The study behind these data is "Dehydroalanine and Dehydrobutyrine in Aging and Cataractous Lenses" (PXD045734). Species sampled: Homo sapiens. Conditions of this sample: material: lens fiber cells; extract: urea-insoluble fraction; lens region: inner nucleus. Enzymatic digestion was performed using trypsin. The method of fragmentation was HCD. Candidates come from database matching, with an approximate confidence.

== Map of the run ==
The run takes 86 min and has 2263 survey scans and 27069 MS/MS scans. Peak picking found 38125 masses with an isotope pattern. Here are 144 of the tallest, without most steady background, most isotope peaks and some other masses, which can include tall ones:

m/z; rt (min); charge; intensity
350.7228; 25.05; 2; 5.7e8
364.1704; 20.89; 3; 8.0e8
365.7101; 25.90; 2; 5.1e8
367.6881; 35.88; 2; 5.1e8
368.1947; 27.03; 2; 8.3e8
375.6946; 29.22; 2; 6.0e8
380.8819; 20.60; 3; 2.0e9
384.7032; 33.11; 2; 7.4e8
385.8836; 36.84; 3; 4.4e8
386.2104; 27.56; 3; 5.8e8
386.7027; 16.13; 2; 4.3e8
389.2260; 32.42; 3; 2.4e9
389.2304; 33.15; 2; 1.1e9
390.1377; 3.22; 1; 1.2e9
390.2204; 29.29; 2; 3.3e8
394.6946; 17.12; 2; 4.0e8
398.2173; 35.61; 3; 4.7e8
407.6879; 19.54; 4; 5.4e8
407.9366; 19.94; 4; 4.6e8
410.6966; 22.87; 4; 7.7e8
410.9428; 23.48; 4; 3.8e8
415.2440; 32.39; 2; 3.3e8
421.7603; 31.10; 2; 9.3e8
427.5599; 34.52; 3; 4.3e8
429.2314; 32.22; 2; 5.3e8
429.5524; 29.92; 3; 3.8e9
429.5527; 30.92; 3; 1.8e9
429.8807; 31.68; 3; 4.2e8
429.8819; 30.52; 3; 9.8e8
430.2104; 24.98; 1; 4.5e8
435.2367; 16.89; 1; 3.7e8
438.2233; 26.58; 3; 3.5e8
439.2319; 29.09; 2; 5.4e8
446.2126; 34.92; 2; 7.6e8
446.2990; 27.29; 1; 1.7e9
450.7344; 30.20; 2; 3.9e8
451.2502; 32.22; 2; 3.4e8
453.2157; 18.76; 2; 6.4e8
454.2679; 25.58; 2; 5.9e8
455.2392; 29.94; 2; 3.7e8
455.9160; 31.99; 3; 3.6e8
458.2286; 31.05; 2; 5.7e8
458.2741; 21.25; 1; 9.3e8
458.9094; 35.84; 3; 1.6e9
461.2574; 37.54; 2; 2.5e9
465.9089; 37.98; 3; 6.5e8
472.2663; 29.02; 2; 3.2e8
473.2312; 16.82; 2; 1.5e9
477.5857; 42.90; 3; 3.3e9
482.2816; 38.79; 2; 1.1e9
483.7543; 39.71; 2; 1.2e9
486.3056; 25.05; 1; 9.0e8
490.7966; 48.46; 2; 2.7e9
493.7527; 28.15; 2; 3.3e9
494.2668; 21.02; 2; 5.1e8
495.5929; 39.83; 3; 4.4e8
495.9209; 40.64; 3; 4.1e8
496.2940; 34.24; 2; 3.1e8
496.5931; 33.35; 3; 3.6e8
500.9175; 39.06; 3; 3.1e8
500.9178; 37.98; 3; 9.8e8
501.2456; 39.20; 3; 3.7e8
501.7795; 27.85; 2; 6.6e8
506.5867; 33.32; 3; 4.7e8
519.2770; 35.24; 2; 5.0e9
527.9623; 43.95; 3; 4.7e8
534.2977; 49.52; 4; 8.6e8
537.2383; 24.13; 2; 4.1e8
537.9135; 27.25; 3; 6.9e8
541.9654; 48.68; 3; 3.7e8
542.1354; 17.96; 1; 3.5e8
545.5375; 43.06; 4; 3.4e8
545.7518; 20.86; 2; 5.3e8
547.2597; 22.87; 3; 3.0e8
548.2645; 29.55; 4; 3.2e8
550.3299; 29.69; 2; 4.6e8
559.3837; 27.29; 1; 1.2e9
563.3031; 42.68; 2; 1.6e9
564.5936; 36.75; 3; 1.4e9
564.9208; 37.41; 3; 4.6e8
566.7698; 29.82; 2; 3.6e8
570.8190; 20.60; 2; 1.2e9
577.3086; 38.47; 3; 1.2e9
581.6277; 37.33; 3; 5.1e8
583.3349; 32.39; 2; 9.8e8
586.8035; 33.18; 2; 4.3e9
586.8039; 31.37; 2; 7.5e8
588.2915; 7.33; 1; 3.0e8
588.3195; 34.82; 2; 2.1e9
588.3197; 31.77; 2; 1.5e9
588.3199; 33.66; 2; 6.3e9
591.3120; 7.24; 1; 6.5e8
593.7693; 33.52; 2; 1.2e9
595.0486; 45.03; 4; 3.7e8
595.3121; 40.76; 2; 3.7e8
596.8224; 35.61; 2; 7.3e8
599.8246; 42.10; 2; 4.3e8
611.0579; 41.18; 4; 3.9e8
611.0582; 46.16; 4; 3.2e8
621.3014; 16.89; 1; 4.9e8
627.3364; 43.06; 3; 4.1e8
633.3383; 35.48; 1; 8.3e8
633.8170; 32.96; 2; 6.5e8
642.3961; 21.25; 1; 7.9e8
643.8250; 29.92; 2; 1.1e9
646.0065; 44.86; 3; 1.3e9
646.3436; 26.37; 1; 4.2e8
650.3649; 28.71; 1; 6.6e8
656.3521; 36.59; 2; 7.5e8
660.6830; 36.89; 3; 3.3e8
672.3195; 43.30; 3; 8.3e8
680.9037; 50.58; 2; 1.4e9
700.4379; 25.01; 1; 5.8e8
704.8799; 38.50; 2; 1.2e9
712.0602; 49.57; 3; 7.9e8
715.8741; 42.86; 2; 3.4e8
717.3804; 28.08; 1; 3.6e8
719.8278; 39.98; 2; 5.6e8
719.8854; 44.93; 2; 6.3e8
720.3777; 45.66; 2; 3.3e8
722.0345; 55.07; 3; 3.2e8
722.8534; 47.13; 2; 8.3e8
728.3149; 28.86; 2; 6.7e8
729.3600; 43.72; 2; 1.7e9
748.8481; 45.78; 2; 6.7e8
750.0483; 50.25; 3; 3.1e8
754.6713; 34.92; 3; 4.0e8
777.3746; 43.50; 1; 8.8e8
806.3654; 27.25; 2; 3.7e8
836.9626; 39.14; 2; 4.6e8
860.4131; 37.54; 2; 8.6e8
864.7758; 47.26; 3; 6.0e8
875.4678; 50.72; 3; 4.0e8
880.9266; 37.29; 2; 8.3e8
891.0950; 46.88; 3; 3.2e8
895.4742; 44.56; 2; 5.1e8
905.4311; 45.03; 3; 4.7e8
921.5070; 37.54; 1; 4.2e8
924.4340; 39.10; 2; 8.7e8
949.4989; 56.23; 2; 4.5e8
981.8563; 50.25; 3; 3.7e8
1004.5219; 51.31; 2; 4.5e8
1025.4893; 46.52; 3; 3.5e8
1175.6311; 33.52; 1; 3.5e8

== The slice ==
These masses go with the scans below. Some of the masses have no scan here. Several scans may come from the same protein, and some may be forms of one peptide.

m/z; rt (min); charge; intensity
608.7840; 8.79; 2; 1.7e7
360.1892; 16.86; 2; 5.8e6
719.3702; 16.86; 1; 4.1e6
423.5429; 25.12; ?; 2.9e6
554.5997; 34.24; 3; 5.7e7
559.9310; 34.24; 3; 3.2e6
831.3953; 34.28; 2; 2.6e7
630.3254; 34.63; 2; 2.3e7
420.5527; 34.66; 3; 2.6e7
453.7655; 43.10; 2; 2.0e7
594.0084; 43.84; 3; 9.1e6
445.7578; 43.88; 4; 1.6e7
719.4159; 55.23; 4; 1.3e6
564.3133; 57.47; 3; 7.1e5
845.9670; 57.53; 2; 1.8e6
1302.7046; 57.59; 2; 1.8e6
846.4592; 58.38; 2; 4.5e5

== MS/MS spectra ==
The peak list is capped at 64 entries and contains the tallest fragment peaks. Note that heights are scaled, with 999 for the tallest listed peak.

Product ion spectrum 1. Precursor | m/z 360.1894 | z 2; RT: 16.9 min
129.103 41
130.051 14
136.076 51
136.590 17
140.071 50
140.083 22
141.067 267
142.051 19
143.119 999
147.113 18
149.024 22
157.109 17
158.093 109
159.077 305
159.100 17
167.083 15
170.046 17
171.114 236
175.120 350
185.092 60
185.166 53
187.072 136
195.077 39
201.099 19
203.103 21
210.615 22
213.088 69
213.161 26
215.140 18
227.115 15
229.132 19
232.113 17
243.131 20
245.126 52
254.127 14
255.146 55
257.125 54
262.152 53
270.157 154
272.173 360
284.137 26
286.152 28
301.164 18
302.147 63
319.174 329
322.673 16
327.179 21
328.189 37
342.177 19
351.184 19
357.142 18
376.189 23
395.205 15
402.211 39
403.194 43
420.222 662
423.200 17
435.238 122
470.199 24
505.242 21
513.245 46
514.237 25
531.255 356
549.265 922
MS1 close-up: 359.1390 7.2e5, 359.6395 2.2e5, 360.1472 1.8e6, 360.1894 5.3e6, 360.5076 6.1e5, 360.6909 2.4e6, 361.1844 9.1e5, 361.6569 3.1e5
Call: GLETGSR
P(correct): 85%
Next best: anything else (15%)
Peak annotations:
| m/z | ion |
|---|---|
| 175.12 | y1 |
| 262.15 | y2 |
| 319.17 | y3 |
| 420.22 | y4 |
| 210.62 | y4^2+ |
| 549.27 | y5 |
| 171.11 | b2 |
| 157.11 | y1-18 |
| 158.09 | y1-17 |
| 245.13 | y2-17 |
| 301.16 | y3-18 |
| 302.15 | y3-17 |
| 402.21 | y4-18 |
| 403.19 | y4-17 |
| 531.26 | y5-18 |
| 322.67 | y6-18^2+ |
| 143.12 | a2 |
| 351.18 | precursor-18^2+ |
| 141.07 | internal TG-18 |
| 159.08 | internal TG |

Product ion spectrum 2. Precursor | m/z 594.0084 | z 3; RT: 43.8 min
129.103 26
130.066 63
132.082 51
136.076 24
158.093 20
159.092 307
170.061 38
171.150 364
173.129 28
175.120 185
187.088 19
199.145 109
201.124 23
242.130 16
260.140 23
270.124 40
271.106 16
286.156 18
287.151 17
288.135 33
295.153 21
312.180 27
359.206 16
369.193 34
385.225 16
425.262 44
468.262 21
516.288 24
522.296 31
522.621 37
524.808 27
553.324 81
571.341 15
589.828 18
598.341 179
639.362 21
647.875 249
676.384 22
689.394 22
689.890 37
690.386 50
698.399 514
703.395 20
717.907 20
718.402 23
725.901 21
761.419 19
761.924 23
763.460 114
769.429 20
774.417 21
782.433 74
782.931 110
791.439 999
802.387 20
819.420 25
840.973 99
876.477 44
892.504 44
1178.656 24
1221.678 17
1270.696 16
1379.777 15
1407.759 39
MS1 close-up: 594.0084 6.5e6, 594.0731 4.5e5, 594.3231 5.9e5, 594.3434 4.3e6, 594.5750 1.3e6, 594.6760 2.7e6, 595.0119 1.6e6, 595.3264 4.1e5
Call: VVWTVFREPIQLHR
P(correct): 99%
Peak annotations:
| m/z | ion |
|---|---|
| 175.12 | y1 |
| 312.18 | y2 |
| 425.26 | y3 |
| 553.32 | y4 |
| 763.46 | y6 |
| 892.50 | y7 |
| 524.81 | y8^2+ |
| 598.34 | y9^2+ |
| 647.88 | y10^2+ |
| 698.40 | y11^2+ |
| 791.44 | y12^2+ |
| 840.97 | y13^2+ |
| 199.15 | b2 |
| 385.23 | b3 |
| 158.09 | y1-17 |
| 295.15 | y2-17 |
| 516.29 | y8-17^2+ |
| 1178.66 | y9-17 |
| 589.83 | y9-17^2+ |
| 639.36 | y10-17^2+ |
| 689.39 | y11-18^2+ |
| 689.89 | y11-17^2+ |
| 782.43 | y12-18^2+ |
| 782.93 | y12-17^2+ |
| 468.26 | b4-18 |
| 171.15 | a2 |
| 173.13 | internal TV-28 |
| 201.12 | internal TV |
| 260.14 | internal WT-28 |
| 270.12 | internal WT-18 |
| 286.16 | internal VW |
| 288.14 | internal WT |
| 159.09 | immonium W |
| 690.39 | y11-17^2+ M+1 |

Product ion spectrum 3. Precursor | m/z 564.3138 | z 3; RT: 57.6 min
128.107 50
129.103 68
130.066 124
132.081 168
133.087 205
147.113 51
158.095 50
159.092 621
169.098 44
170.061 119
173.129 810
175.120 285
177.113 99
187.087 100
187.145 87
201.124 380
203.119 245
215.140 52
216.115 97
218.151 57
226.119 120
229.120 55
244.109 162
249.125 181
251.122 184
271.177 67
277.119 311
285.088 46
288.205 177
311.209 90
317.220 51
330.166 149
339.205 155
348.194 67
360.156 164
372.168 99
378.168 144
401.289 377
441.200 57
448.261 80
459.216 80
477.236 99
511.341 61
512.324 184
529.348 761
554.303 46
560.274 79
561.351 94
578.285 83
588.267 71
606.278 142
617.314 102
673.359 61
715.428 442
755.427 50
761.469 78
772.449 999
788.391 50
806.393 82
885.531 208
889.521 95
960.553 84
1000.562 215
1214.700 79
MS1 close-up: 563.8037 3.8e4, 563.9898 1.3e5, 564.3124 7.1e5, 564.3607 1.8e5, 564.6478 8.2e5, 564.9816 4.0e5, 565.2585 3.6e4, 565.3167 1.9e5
Call: TVFETLDIGWQLLR
P(correct): 99%
Peak annotations:
| m/z | ion |
|---|---|
| 175.12 | y1 |
| 288.21 | y2 |
| 401.29 | y3 |
| 529.35 | y4 |
| 715.43 | y5 |
| 772.45 | y6 |
| 885.53 | y7 |
| 1000.56 | y8 |
| 1214.70 | y10 |
| 201.12 | b2 |
| 348.19 | b3 |
| 477.24 | b4 |
| 578.29 | b5 |
| 806.39 | b7 |
| 158.10 | y1-17 |
| 271.18 | y2-17 |
| 511.34 | y4-18 |
| 512.32 | y4-17 |
| 755.43 | y6-17 |
| 560.27 | b5-18 |
| 673.36 | b6-18 |
| 788.39 | b7-18 |
| 173.13 | a2 |
| 187.15 | internal TL-28 |
| 215.14 | internal TL |
| 216.12 | internal GW-28 |
| 229.12 | internal LD |
| 244.11 | internal GW |
| 249.13 | internal FE-28 |
| 277.12 | internal FE |
| 330.17 | internal TLD |
| 360.16 | internal FET-18 |
| 372.17 | internal GWQ |
| 378.17 | internal FET |
| 159.09 | immonium W |

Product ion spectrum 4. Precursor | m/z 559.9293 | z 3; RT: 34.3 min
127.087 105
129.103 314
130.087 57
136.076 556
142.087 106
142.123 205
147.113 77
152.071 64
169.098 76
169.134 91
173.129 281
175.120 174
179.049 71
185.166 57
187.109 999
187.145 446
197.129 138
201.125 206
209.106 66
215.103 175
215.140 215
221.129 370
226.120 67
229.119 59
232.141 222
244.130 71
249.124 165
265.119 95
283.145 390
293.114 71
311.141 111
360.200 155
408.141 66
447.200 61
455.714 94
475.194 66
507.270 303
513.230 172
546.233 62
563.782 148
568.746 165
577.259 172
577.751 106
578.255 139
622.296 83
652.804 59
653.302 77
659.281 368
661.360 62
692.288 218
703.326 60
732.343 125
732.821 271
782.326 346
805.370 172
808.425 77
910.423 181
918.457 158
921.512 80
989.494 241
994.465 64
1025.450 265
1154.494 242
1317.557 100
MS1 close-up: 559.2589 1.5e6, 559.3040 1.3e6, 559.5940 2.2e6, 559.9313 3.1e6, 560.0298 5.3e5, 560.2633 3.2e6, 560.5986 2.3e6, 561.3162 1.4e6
Call: DVASYH[Oxidation]ALLDREESG
P(correct): 45%
Next best: anything else (55%)
Peak annotations:
| m/z | ion |
|---|---|
| 577.26 | y5 |
| 692.29 | y6 |
| 805.37 | y7 |
| 918.46 | y8 |
| 989.49 | y9 |
| 732.34 | y13^2+ |
| 215.10 | b2 |
| 187.11 | a2 |
| 475.19 | internal ASYH[Oxidation] |
| 136.08 | immonium Y |

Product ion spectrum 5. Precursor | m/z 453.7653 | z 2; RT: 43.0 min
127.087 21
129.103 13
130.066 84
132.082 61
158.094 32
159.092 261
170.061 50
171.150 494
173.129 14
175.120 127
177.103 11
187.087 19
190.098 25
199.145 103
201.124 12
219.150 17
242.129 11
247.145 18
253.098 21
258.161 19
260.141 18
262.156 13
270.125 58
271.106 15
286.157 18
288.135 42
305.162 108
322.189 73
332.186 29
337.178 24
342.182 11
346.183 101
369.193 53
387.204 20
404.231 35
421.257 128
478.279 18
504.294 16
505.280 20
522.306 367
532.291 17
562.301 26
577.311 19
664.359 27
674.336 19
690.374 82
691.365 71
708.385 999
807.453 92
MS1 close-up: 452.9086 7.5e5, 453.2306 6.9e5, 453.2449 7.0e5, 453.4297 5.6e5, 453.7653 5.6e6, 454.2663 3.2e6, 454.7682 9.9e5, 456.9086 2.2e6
Compared with scan 2, this peptide measures about 873.49 Da lighter. Recurring here: that scan's b2 and y1. Shifted by that mass, divided by the ion's charge: scan 2's y13^2+ to 404.23 (y6^2+ here).
Call: VVWTVFR
P(correct): 99%
Peak annotations:
| m/z | ion |
|---|---|
| 175.12 | y1 |
| 322.19 | y2 |
| 421.26 | y3 |
| 522.31 | y4 |
| 708.39 | y5 |
| 807.45 | y6 |
| 404.23 | y6^2+ |
| 199.15 | b2 |
| 158.09 | y1-17 |
| 305.16 | y2-17 |
| 504.29 | y4-18 |
| 505.28 | y4-17 |
| 690.37 | y5-18 |
| 691.37 | y5-17 |
| 346.18 | y5-17^2+ |
| 171.15 | a2 |
| 173.13 | internal TV-28 |
| 201.12 | internal TV |
| 219.15 | internal VF-28 |
| 247.15 | internal VF |
| 258.16 | internal VW-28 |
| 260.14 | internal WT-28 |
| 270.13 | internal WT-18 |
| 286.16 | internal VW |
| 288.14 | internal WT |
| 369.19 | internal VWT-18 |
| 387.20 | internal VWT |
| 159.09 | immonium W |

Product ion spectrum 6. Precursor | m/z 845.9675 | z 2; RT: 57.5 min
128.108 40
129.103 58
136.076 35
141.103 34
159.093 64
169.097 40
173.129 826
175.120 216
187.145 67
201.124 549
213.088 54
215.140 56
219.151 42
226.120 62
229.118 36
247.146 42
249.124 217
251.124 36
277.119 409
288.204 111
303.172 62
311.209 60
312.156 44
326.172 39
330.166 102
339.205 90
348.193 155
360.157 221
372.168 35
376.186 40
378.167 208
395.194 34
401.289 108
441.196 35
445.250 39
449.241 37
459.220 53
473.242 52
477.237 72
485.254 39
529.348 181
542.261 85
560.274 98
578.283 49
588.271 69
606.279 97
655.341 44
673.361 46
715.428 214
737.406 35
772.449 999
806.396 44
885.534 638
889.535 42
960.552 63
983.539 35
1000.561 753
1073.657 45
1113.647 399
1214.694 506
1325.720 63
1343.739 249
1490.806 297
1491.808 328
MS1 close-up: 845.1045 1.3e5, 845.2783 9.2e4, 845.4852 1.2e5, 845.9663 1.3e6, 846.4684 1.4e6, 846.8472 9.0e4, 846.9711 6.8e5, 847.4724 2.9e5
Same neutral mass as scan 3, in a different charge state and at about the same time. The peaks in common include scan 3's y2, y3, y4, y5, y6, y7, y8 and y10.
Call: TVFETLDIGWQLLR
P(correct): 99%
Peak annotations:
| m/z | ion |
|---|---|
| 175.12 | y1 |
| 288.20 | y2 |
| 401.29 | y3 |
| 529.35 | y4 |
| 715.43 | y5 |
| 772.45 | y6 |
| 885.53 | y7 |
| 1000.56 | y8 |
| 1113.65 | y9 |
| 1214.69 | y10 |
| 1343.74 | y11 |
| 1490.81 | y12 |
| 201.12 | b2 |
| 348.19 | b3 |
| 477.24 | b4 |
| 578.28 | b5 |
| 806.40 | b7 |
| 983.54 | y8-17 |
| 1325.72 | y11-18 |
| 560.27 | b5-18 |
| 673.36 | b6-18 |
| 173.13 | a2 |
| 449.24 | a4 |
| 187.15 | internal TL-28 |
| 215.14 | internal TL |
| 219.15 | internal VF-28 |
| 229.12 | internal LD |
| 247.15 | internal VF |
| 249.12 | internal FE-28 |
| 277.12 | internal FE |
| 312.16 | internal TLD-18 |
| 330.17 | internal TLD |
| 360.16 | internal FET-18 |
| 372.17 | internal GWQ |
| 376.19 | internal VFE |
| 378.17 | internal FET |
| 485.25 | internal IGWQ |
| 159.09 | immonium W |
| 1491.81 | y12 M+1 |

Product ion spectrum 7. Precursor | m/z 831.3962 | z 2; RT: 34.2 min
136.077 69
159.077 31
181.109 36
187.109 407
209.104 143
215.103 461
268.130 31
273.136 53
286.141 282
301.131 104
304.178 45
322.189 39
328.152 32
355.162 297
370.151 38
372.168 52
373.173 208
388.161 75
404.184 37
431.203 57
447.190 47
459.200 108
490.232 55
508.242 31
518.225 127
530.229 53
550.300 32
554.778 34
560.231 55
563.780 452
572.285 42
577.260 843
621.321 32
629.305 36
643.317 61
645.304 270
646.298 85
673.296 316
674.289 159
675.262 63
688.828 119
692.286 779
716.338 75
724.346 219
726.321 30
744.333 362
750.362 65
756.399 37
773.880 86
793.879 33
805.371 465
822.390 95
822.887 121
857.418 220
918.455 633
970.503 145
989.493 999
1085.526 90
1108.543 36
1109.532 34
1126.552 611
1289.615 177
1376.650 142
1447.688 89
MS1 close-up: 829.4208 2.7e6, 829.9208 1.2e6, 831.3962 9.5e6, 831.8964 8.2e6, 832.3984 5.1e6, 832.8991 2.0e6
Call: DVASYHALLDREESG
P(correct): 99%
Peak annotations:
| m/z | ion |
|---|---|
| 577.26 | y5 |
| 692.29 | y6 |
| 805.37 | y7 |
| 918.46 | y8 |
| 989.49 | y9 |
| 1126.55 | y10 |
| 563.78 | y10^2+ |
| 1289.62 | y11 |
| 1376.65 | y12 |
| 688.83 | y12^2+ |
| 1447.69 | y13 |
| 724.35 | y13^2+ |
| 773.88 | y14^2+ |
| 215.10 | b2 |
| 286.14 | b3 |
| 373.17 | b4 |
| 673.30 | b6 |
| 744.33 | b7 |
| 857.42 | b8 |
| 970.50 | b9 |
| 1085.53 | b10 |
| 621.32 | b11^2+ |
| 750.36 | b13^2+ |
| 793.88 | b14^2+ |
| 560.23 | y5-17 |
| 675.26 | y6-17 |
| 1108.54 | y10-18 |
| 1109.53 | y10-17 |
| 554.78 | y10-18^2+ |
| 268.13 | b3-18 |
| 355.16 | b4-18 |
| 518.23 | b5-18 |
| 726.32 | b7-18 |
| 187.11 | a2 |
| 645.30 | a6 |
| 716.34 | a7 |
| 822.39 | precursor-18^2+ |
| 822.89 | precursor-17^2+ |
| 159.08 | internal AS |
| 181.11 | internal HA-28 |
| 209.10 | internal HA |
| 273.14 | internal YH-28 |
| 301.13 | internal YH |
| 322.19 | internal HAL |
| 370.15 | internal SYH-18 |
| 372.17 | internal YHA |
| 388.16 | internal SYH |
| 459.20 | internal ASYH |
| 136.08 | immonium Y |

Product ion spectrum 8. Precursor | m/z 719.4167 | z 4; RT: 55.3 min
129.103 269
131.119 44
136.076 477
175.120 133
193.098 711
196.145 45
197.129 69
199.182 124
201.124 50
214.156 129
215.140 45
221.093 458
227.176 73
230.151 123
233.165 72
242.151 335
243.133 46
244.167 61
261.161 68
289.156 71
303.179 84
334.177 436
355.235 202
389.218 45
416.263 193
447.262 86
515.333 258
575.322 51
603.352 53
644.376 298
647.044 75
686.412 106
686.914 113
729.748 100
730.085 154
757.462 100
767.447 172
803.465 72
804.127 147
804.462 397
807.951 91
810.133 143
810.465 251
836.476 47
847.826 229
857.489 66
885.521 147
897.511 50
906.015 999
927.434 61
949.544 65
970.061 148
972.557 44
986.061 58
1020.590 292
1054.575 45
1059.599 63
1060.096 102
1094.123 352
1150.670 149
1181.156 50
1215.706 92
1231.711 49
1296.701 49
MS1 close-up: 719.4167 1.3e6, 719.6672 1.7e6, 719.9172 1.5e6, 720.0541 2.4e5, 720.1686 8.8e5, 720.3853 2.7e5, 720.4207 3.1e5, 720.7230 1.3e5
Call: GYLLQIFTKPVQDRPTLFLEVIQR
P(correct): 99%
Peak annotations:
| m/z | ion |
|---|---|
| 175.12 | y1 |
| 303.18 | y2 |
| 416.26 | y3 |
| 515.33 | y4 |
| 644.38 | y5 |
| 757.46 | y6 |
| 1215.71 | y10 |
| 686.41 | y11^2+ |
| 807.95 | y13^2+ |
| 857.49 | y14^2+ |
| 906.02 | y15^2+ |
| 970.06 | y16^2+ |
| 647.04 | y16^3+ |
| 1020.59 | y17^2+ |
| 1094.12 | y18^2+ |
| 729.75 | y18^3+ |
| 1150.67 | y19^2+ |
| 767.45 | y19^3+ |
| 810.13 | y20^3+ |
| 847.83 | y21^3+ |
| 885.52 | y22^3+ |
| 221.09 | b2 |
| 334.18 | b3 |
| 447.26 | b4 |
| 575.32 | b5 |
| 986.06 | b17^2+ |
| 1059.60 | b18^2+ |
| 897.51 | y15-17^2+ |
| 193.10 | a2 |
| 197.13 | internal PV |
| 199.18 | internal LL-28 |
| 214.16 | internal LQ-28 |
| 215.14 | internal TL |
| 227.18 | internal LL |
| 230.15 | internal TK |
| 233.17 | internal IF-28 |
| 242.15 | internal LQ |
| 243.13 | internal LE |
| 261.16 | internal IF |
| 355.24 | internal LLQ |
| 389.22 | internal QIF |
| 136.08 | immonium Y |
| 686.91 | y11^2+ M+1 |
| 730.09 | y18^3+ M+1 |
| 810.47 | y20^3+ M+1 |
| 1060.10 | b18^2+ M+1 |

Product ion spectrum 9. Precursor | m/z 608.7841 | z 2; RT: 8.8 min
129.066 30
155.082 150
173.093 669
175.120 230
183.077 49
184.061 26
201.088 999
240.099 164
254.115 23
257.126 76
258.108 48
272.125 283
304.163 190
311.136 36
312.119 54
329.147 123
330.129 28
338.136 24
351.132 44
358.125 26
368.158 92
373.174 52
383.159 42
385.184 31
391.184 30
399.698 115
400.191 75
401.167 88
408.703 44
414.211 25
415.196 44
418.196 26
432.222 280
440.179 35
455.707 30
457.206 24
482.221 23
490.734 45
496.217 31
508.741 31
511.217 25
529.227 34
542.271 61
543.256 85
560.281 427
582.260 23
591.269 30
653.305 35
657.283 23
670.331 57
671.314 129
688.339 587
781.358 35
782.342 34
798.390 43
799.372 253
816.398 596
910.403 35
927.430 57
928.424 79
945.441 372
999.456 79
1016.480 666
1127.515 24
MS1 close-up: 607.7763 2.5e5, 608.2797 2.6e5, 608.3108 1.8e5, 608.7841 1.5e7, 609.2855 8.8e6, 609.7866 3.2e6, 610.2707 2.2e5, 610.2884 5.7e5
Call: AEAEQQQQER
P(correct): 99%
Peak annotations:
| m/z | ion |
|---|---|
| 175.12 | y1 |
| 304.16 | y2 |
| 432.22 | y3 |
| 560.28 | y4 |
| 688.34 | y5 |
| 816.40 | y6 |
| 408.70 | y6^2+ |
| 945.44 | y7 |
| 1016.48 | y8 |
| 508.74 | y8^2+ |
| 201.09 | b2 |
| 272.13 | b3 |
| 401.17 | b4 |
| 529.23 | b5 |
| 657.28 | b6 |
| 414.21 | y3-18 |
| 415.20 | y3-17 |
| 542.27 | y4-18 |
| 543.26 | y4-17 |
| 670.33 | y5-18 |
| 671.31 | y5-17 |
| 798.39 | y6-18 |
| 799.37 | y6-17 |
| 399.70 | y6-18^2+ |
| 400.19 | y6-17^2+ |
| 927.43 | y7-18 |
| 999.46 | y8-17 |
| 1127.52 | y9-18 |
| 183.08 | b2-18 |
| 254.12 | b3-18 |
| 383.16 | b4-18 |
| 511.22 | b5-18 |
| 173.09 | a2 |
| 373.17 | a4 |
| 240.10 | internal EQ-18 |
| 257.13 | internal QQ |
| 258.11 | internal EQ |
| 311.14 | internal AEQ-18 |
| 312.12 | internal EAE-18 |
| 329.15 | internal AEQ |
| 330.13 | internal EAE |
| 385.18 | internal QQQ |
| 457.21 | internal AEQQ |

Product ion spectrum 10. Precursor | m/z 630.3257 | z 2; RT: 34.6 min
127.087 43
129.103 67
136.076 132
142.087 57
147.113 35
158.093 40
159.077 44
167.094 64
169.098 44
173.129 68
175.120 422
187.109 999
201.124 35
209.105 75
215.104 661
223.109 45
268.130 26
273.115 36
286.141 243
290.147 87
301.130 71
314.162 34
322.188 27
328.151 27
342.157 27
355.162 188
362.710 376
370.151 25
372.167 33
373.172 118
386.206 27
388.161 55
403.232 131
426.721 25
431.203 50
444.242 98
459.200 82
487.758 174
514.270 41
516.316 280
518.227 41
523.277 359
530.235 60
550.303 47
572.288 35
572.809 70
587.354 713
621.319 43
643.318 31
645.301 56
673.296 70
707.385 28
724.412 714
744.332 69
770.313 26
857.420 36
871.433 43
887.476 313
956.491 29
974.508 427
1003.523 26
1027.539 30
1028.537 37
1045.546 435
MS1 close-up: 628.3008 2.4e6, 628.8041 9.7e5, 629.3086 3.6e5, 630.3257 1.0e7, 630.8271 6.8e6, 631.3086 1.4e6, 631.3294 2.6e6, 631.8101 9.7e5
Against scan 7, this peptide measures about 402.14 Da lighter. Recurring here: scan 7's b2, b3, b4, b6, b7 and b8. Shifted by that mass: that scan's y5 to 175.12 (y1 here), y6 to 290.15 (y2 here), y7 to 403.23 (y3 here), y8 to 516.32 (y4 here), y9 to 587.35 (y5 here).
Call: DVASYHALLDR
P(correct): 99%
Peak annotations:
| m/z | ion |
|---|---|
| 175.12 | y1 |
| 290.15 | y2 |
| 403.23 | y3 |
| 516.32 | y4 |
| 587.35 | y5 |
| 724.41 | y6 |
| 362.71 | y6^2+ |
| 887.48 | y7 |
| 444.24 | y7^2+ |
| 974.51 | y8 |
| 487.76 | y8^2+ |
| 1045.55 | y9 |
| 523.28 | y9^2+ |
| 572.81 | y10^2+ |
| 215.10 | b2 |
| 286.14 | b3 |
| 373.17 | b4 |
| 673.30 | b6 |
| 744.33 | b7 |
| 857.42 | b8 |
| 158.09 | y1-17 |
| 386.21 | y3-17 |
| 707.39 | y6-17 |
| 956.49 | y8-18 |
| 1027.54 | y9-18 |
| 514.27 | y9-18^2+ |
| 268.13 | b3-18 |
| 355.16 | b4-18 |
| 518.23 | b5-18 |
| 187.11 | a2 |
| 645.30 | a6 |
| 621.32 | precursor-18^2+ |
| 159.08 | internal AS |
| 209.11 | internal HA |
| 301.13 | internal YH |
| 322.19 | internal HAL |
| 370.15 | internal SYH-18 |
| 372.17 | internal YHA |
| 388.16 | internal SYH |
| 459.20 | internal ASYH |
| 136.08 | immonium Y |
| 1028.54 | y9-18 M+1 |

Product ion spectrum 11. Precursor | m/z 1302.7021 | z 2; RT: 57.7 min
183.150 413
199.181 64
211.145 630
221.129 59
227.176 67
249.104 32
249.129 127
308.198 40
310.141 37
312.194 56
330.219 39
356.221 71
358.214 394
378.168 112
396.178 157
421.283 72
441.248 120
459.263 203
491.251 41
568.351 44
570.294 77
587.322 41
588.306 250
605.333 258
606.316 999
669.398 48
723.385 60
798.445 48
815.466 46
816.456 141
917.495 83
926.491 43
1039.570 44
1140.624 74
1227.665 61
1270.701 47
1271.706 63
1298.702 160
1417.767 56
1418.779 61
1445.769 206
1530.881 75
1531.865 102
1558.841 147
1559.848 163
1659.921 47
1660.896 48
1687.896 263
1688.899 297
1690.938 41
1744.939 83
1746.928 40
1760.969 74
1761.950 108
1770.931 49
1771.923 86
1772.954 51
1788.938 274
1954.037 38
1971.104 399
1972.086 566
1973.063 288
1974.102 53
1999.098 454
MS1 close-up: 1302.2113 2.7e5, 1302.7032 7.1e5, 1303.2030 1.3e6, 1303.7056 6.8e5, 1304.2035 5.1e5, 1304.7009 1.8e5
Call: PPLSQRHTFPEVQRMPSQISLR
P(correct): 25%
Next best: FTLPPLVFAAYQ[Deamidated]LAFRYKENSK (20%); FTLPPLVFAAYQLAFRYKENSK at M+1 (10%); anything else (45%)
Peak annotations for the leading candidate:
| m/z | ion |
|---|---|
| 1687.90 | y14 |
| 1788.94 | y15 |
| 308.20 | b3 |
| 816.46 | b7 |
| 917.50 | b8 |
| 358.21 | y3-17 |
| 1770.93 | y15-18 |
| 1771.92 | y15-17 |
| 798.45 | b7-18 |
| 1688.90 | y14 M+1 |

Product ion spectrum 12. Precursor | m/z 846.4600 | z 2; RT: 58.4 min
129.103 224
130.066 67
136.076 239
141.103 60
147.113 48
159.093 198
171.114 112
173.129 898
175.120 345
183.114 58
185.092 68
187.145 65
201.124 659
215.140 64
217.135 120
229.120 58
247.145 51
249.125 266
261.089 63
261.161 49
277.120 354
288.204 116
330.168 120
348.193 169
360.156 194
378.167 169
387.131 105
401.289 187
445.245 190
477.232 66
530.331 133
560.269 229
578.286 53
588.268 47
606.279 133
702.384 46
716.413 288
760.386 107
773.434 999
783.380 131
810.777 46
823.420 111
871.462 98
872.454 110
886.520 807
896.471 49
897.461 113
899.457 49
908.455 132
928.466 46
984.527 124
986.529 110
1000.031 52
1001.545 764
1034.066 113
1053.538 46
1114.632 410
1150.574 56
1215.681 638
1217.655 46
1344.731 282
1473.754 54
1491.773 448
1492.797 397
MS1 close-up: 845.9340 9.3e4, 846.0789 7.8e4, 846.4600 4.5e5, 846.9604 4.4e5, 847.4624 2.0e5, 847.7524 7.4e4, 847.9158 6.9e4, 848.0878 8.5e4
Relative to scan 6, this peptide measures about 0.99 Da heavier. Shared peaks include scan 6's b2, b3, b4, b5, y1, y2 and y3. Moved by the same mass: that scan's y4 to 530.33, y5 to 716.41, y6 to 773.43, y7 to 886.52, y8 to 1001.55.
Call: TVFETLDIGWQ[Deamidated]LLR
P(correct): 99%
Peak annotations:
| m/z | ion |
|---|---|
| 175.12 | y1 |
| 288.20 | y2 |
| 401.29 | y3 |
| 530.33 | y4 |
| 716.41 | y5 |
| 773.43 | y6 |
| 886.52 | y7 |
| 1001.55 | y8 |
| 1114.63 | y9 |
| 1215.68 | y10 |
| 1344.73 | y11 |
| 201.12 | b2 |
| 348.19 | b3 |
| 477.23 | b4 |
| 578.29 | b5 |
| 984.53 | y8-17 |
| 183.11 | b2-18 |
| 560.27 | b5-18 |
| 173.13 | a2 |
| 171.11 | internal IG |
| 187.15 | internal TL-28 |
| 215.14 | internal TL |
| 229.12 | internal LD |
| 247.15 | internal VF |
| 249.13 | internal FE-28 |
| 277.12 | internal FE |
| 330.17 | internal TLD |
| 360.16 | internal FET-18 |
| 378.17 | internal FET |
| 159.09 | immonium W |

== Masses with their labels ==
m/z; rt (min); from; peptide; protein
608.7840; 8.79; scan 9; AEAEQQQQER; BFSP2
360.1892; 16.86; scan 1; GLETGSR; HPD
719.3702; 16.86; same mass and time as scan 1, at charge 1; GLETGSR; HPD
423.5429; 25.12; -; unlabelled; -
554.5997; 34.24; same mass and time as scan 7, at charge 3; DVASYHALLDREESG; BFSP2
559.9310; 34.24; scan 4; DVASYH[Oxidation]ALLDREESG (only a guess); BFSP2, if the peptide is right
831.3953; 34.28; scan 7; DVASYHALLDREESG; BFSP2
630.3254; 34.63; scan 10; DVASYHALLDR; BFSP2
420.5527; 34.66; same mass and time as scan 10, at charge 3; DVASYHALLDR; BFSP2
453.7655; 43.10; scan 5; VVWTVFR; CA4
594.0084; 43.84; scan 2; VVWTVFREPIQLHR; CA4
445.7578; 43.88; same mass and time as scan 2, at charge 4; VVWTVFREPIQLHR; CA4
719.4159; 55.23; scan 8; GYLLQIFTKPVQDRPTLFLEVIQR; HPD
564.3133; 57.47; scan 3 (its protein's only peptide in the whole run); TVFETLDIGWQLLR; ATP6V1B2 (rests on one peptide)
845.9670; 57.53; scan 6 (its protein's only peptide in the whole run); TVFETLDIGWQLLR; ATP6V1B2 (rests on one peptide)
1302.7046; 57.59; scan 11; PPLSQRHTFPEVQRMPSQISLR (only a guess); -
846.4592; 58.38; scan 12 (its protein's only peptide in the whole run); TVFETLDIGWQ[Deamidated]LLR; ATP6V1B2 (rests on one peptide)

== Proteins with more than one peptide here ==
- Scans 1 and 8: 2 peptides of 4-hydroxyphenylpyruvate dioxygenase (HPD, P32754). These scans cover residues 49-55 and 330-353 of its 393 residues.
- Scans 2 and 5: 2 peptides of Carbonic anhydrase 4 (CA4, P22748). These scans cover residues 233-246 of its 312 residues.
- Scans 7, 9 and 10: 3 peptides of Phakinin (BFSP2, Q13515). These scans cover residues 379-388 and 401-415 of its 415 residues. Scan 4 may belong here too.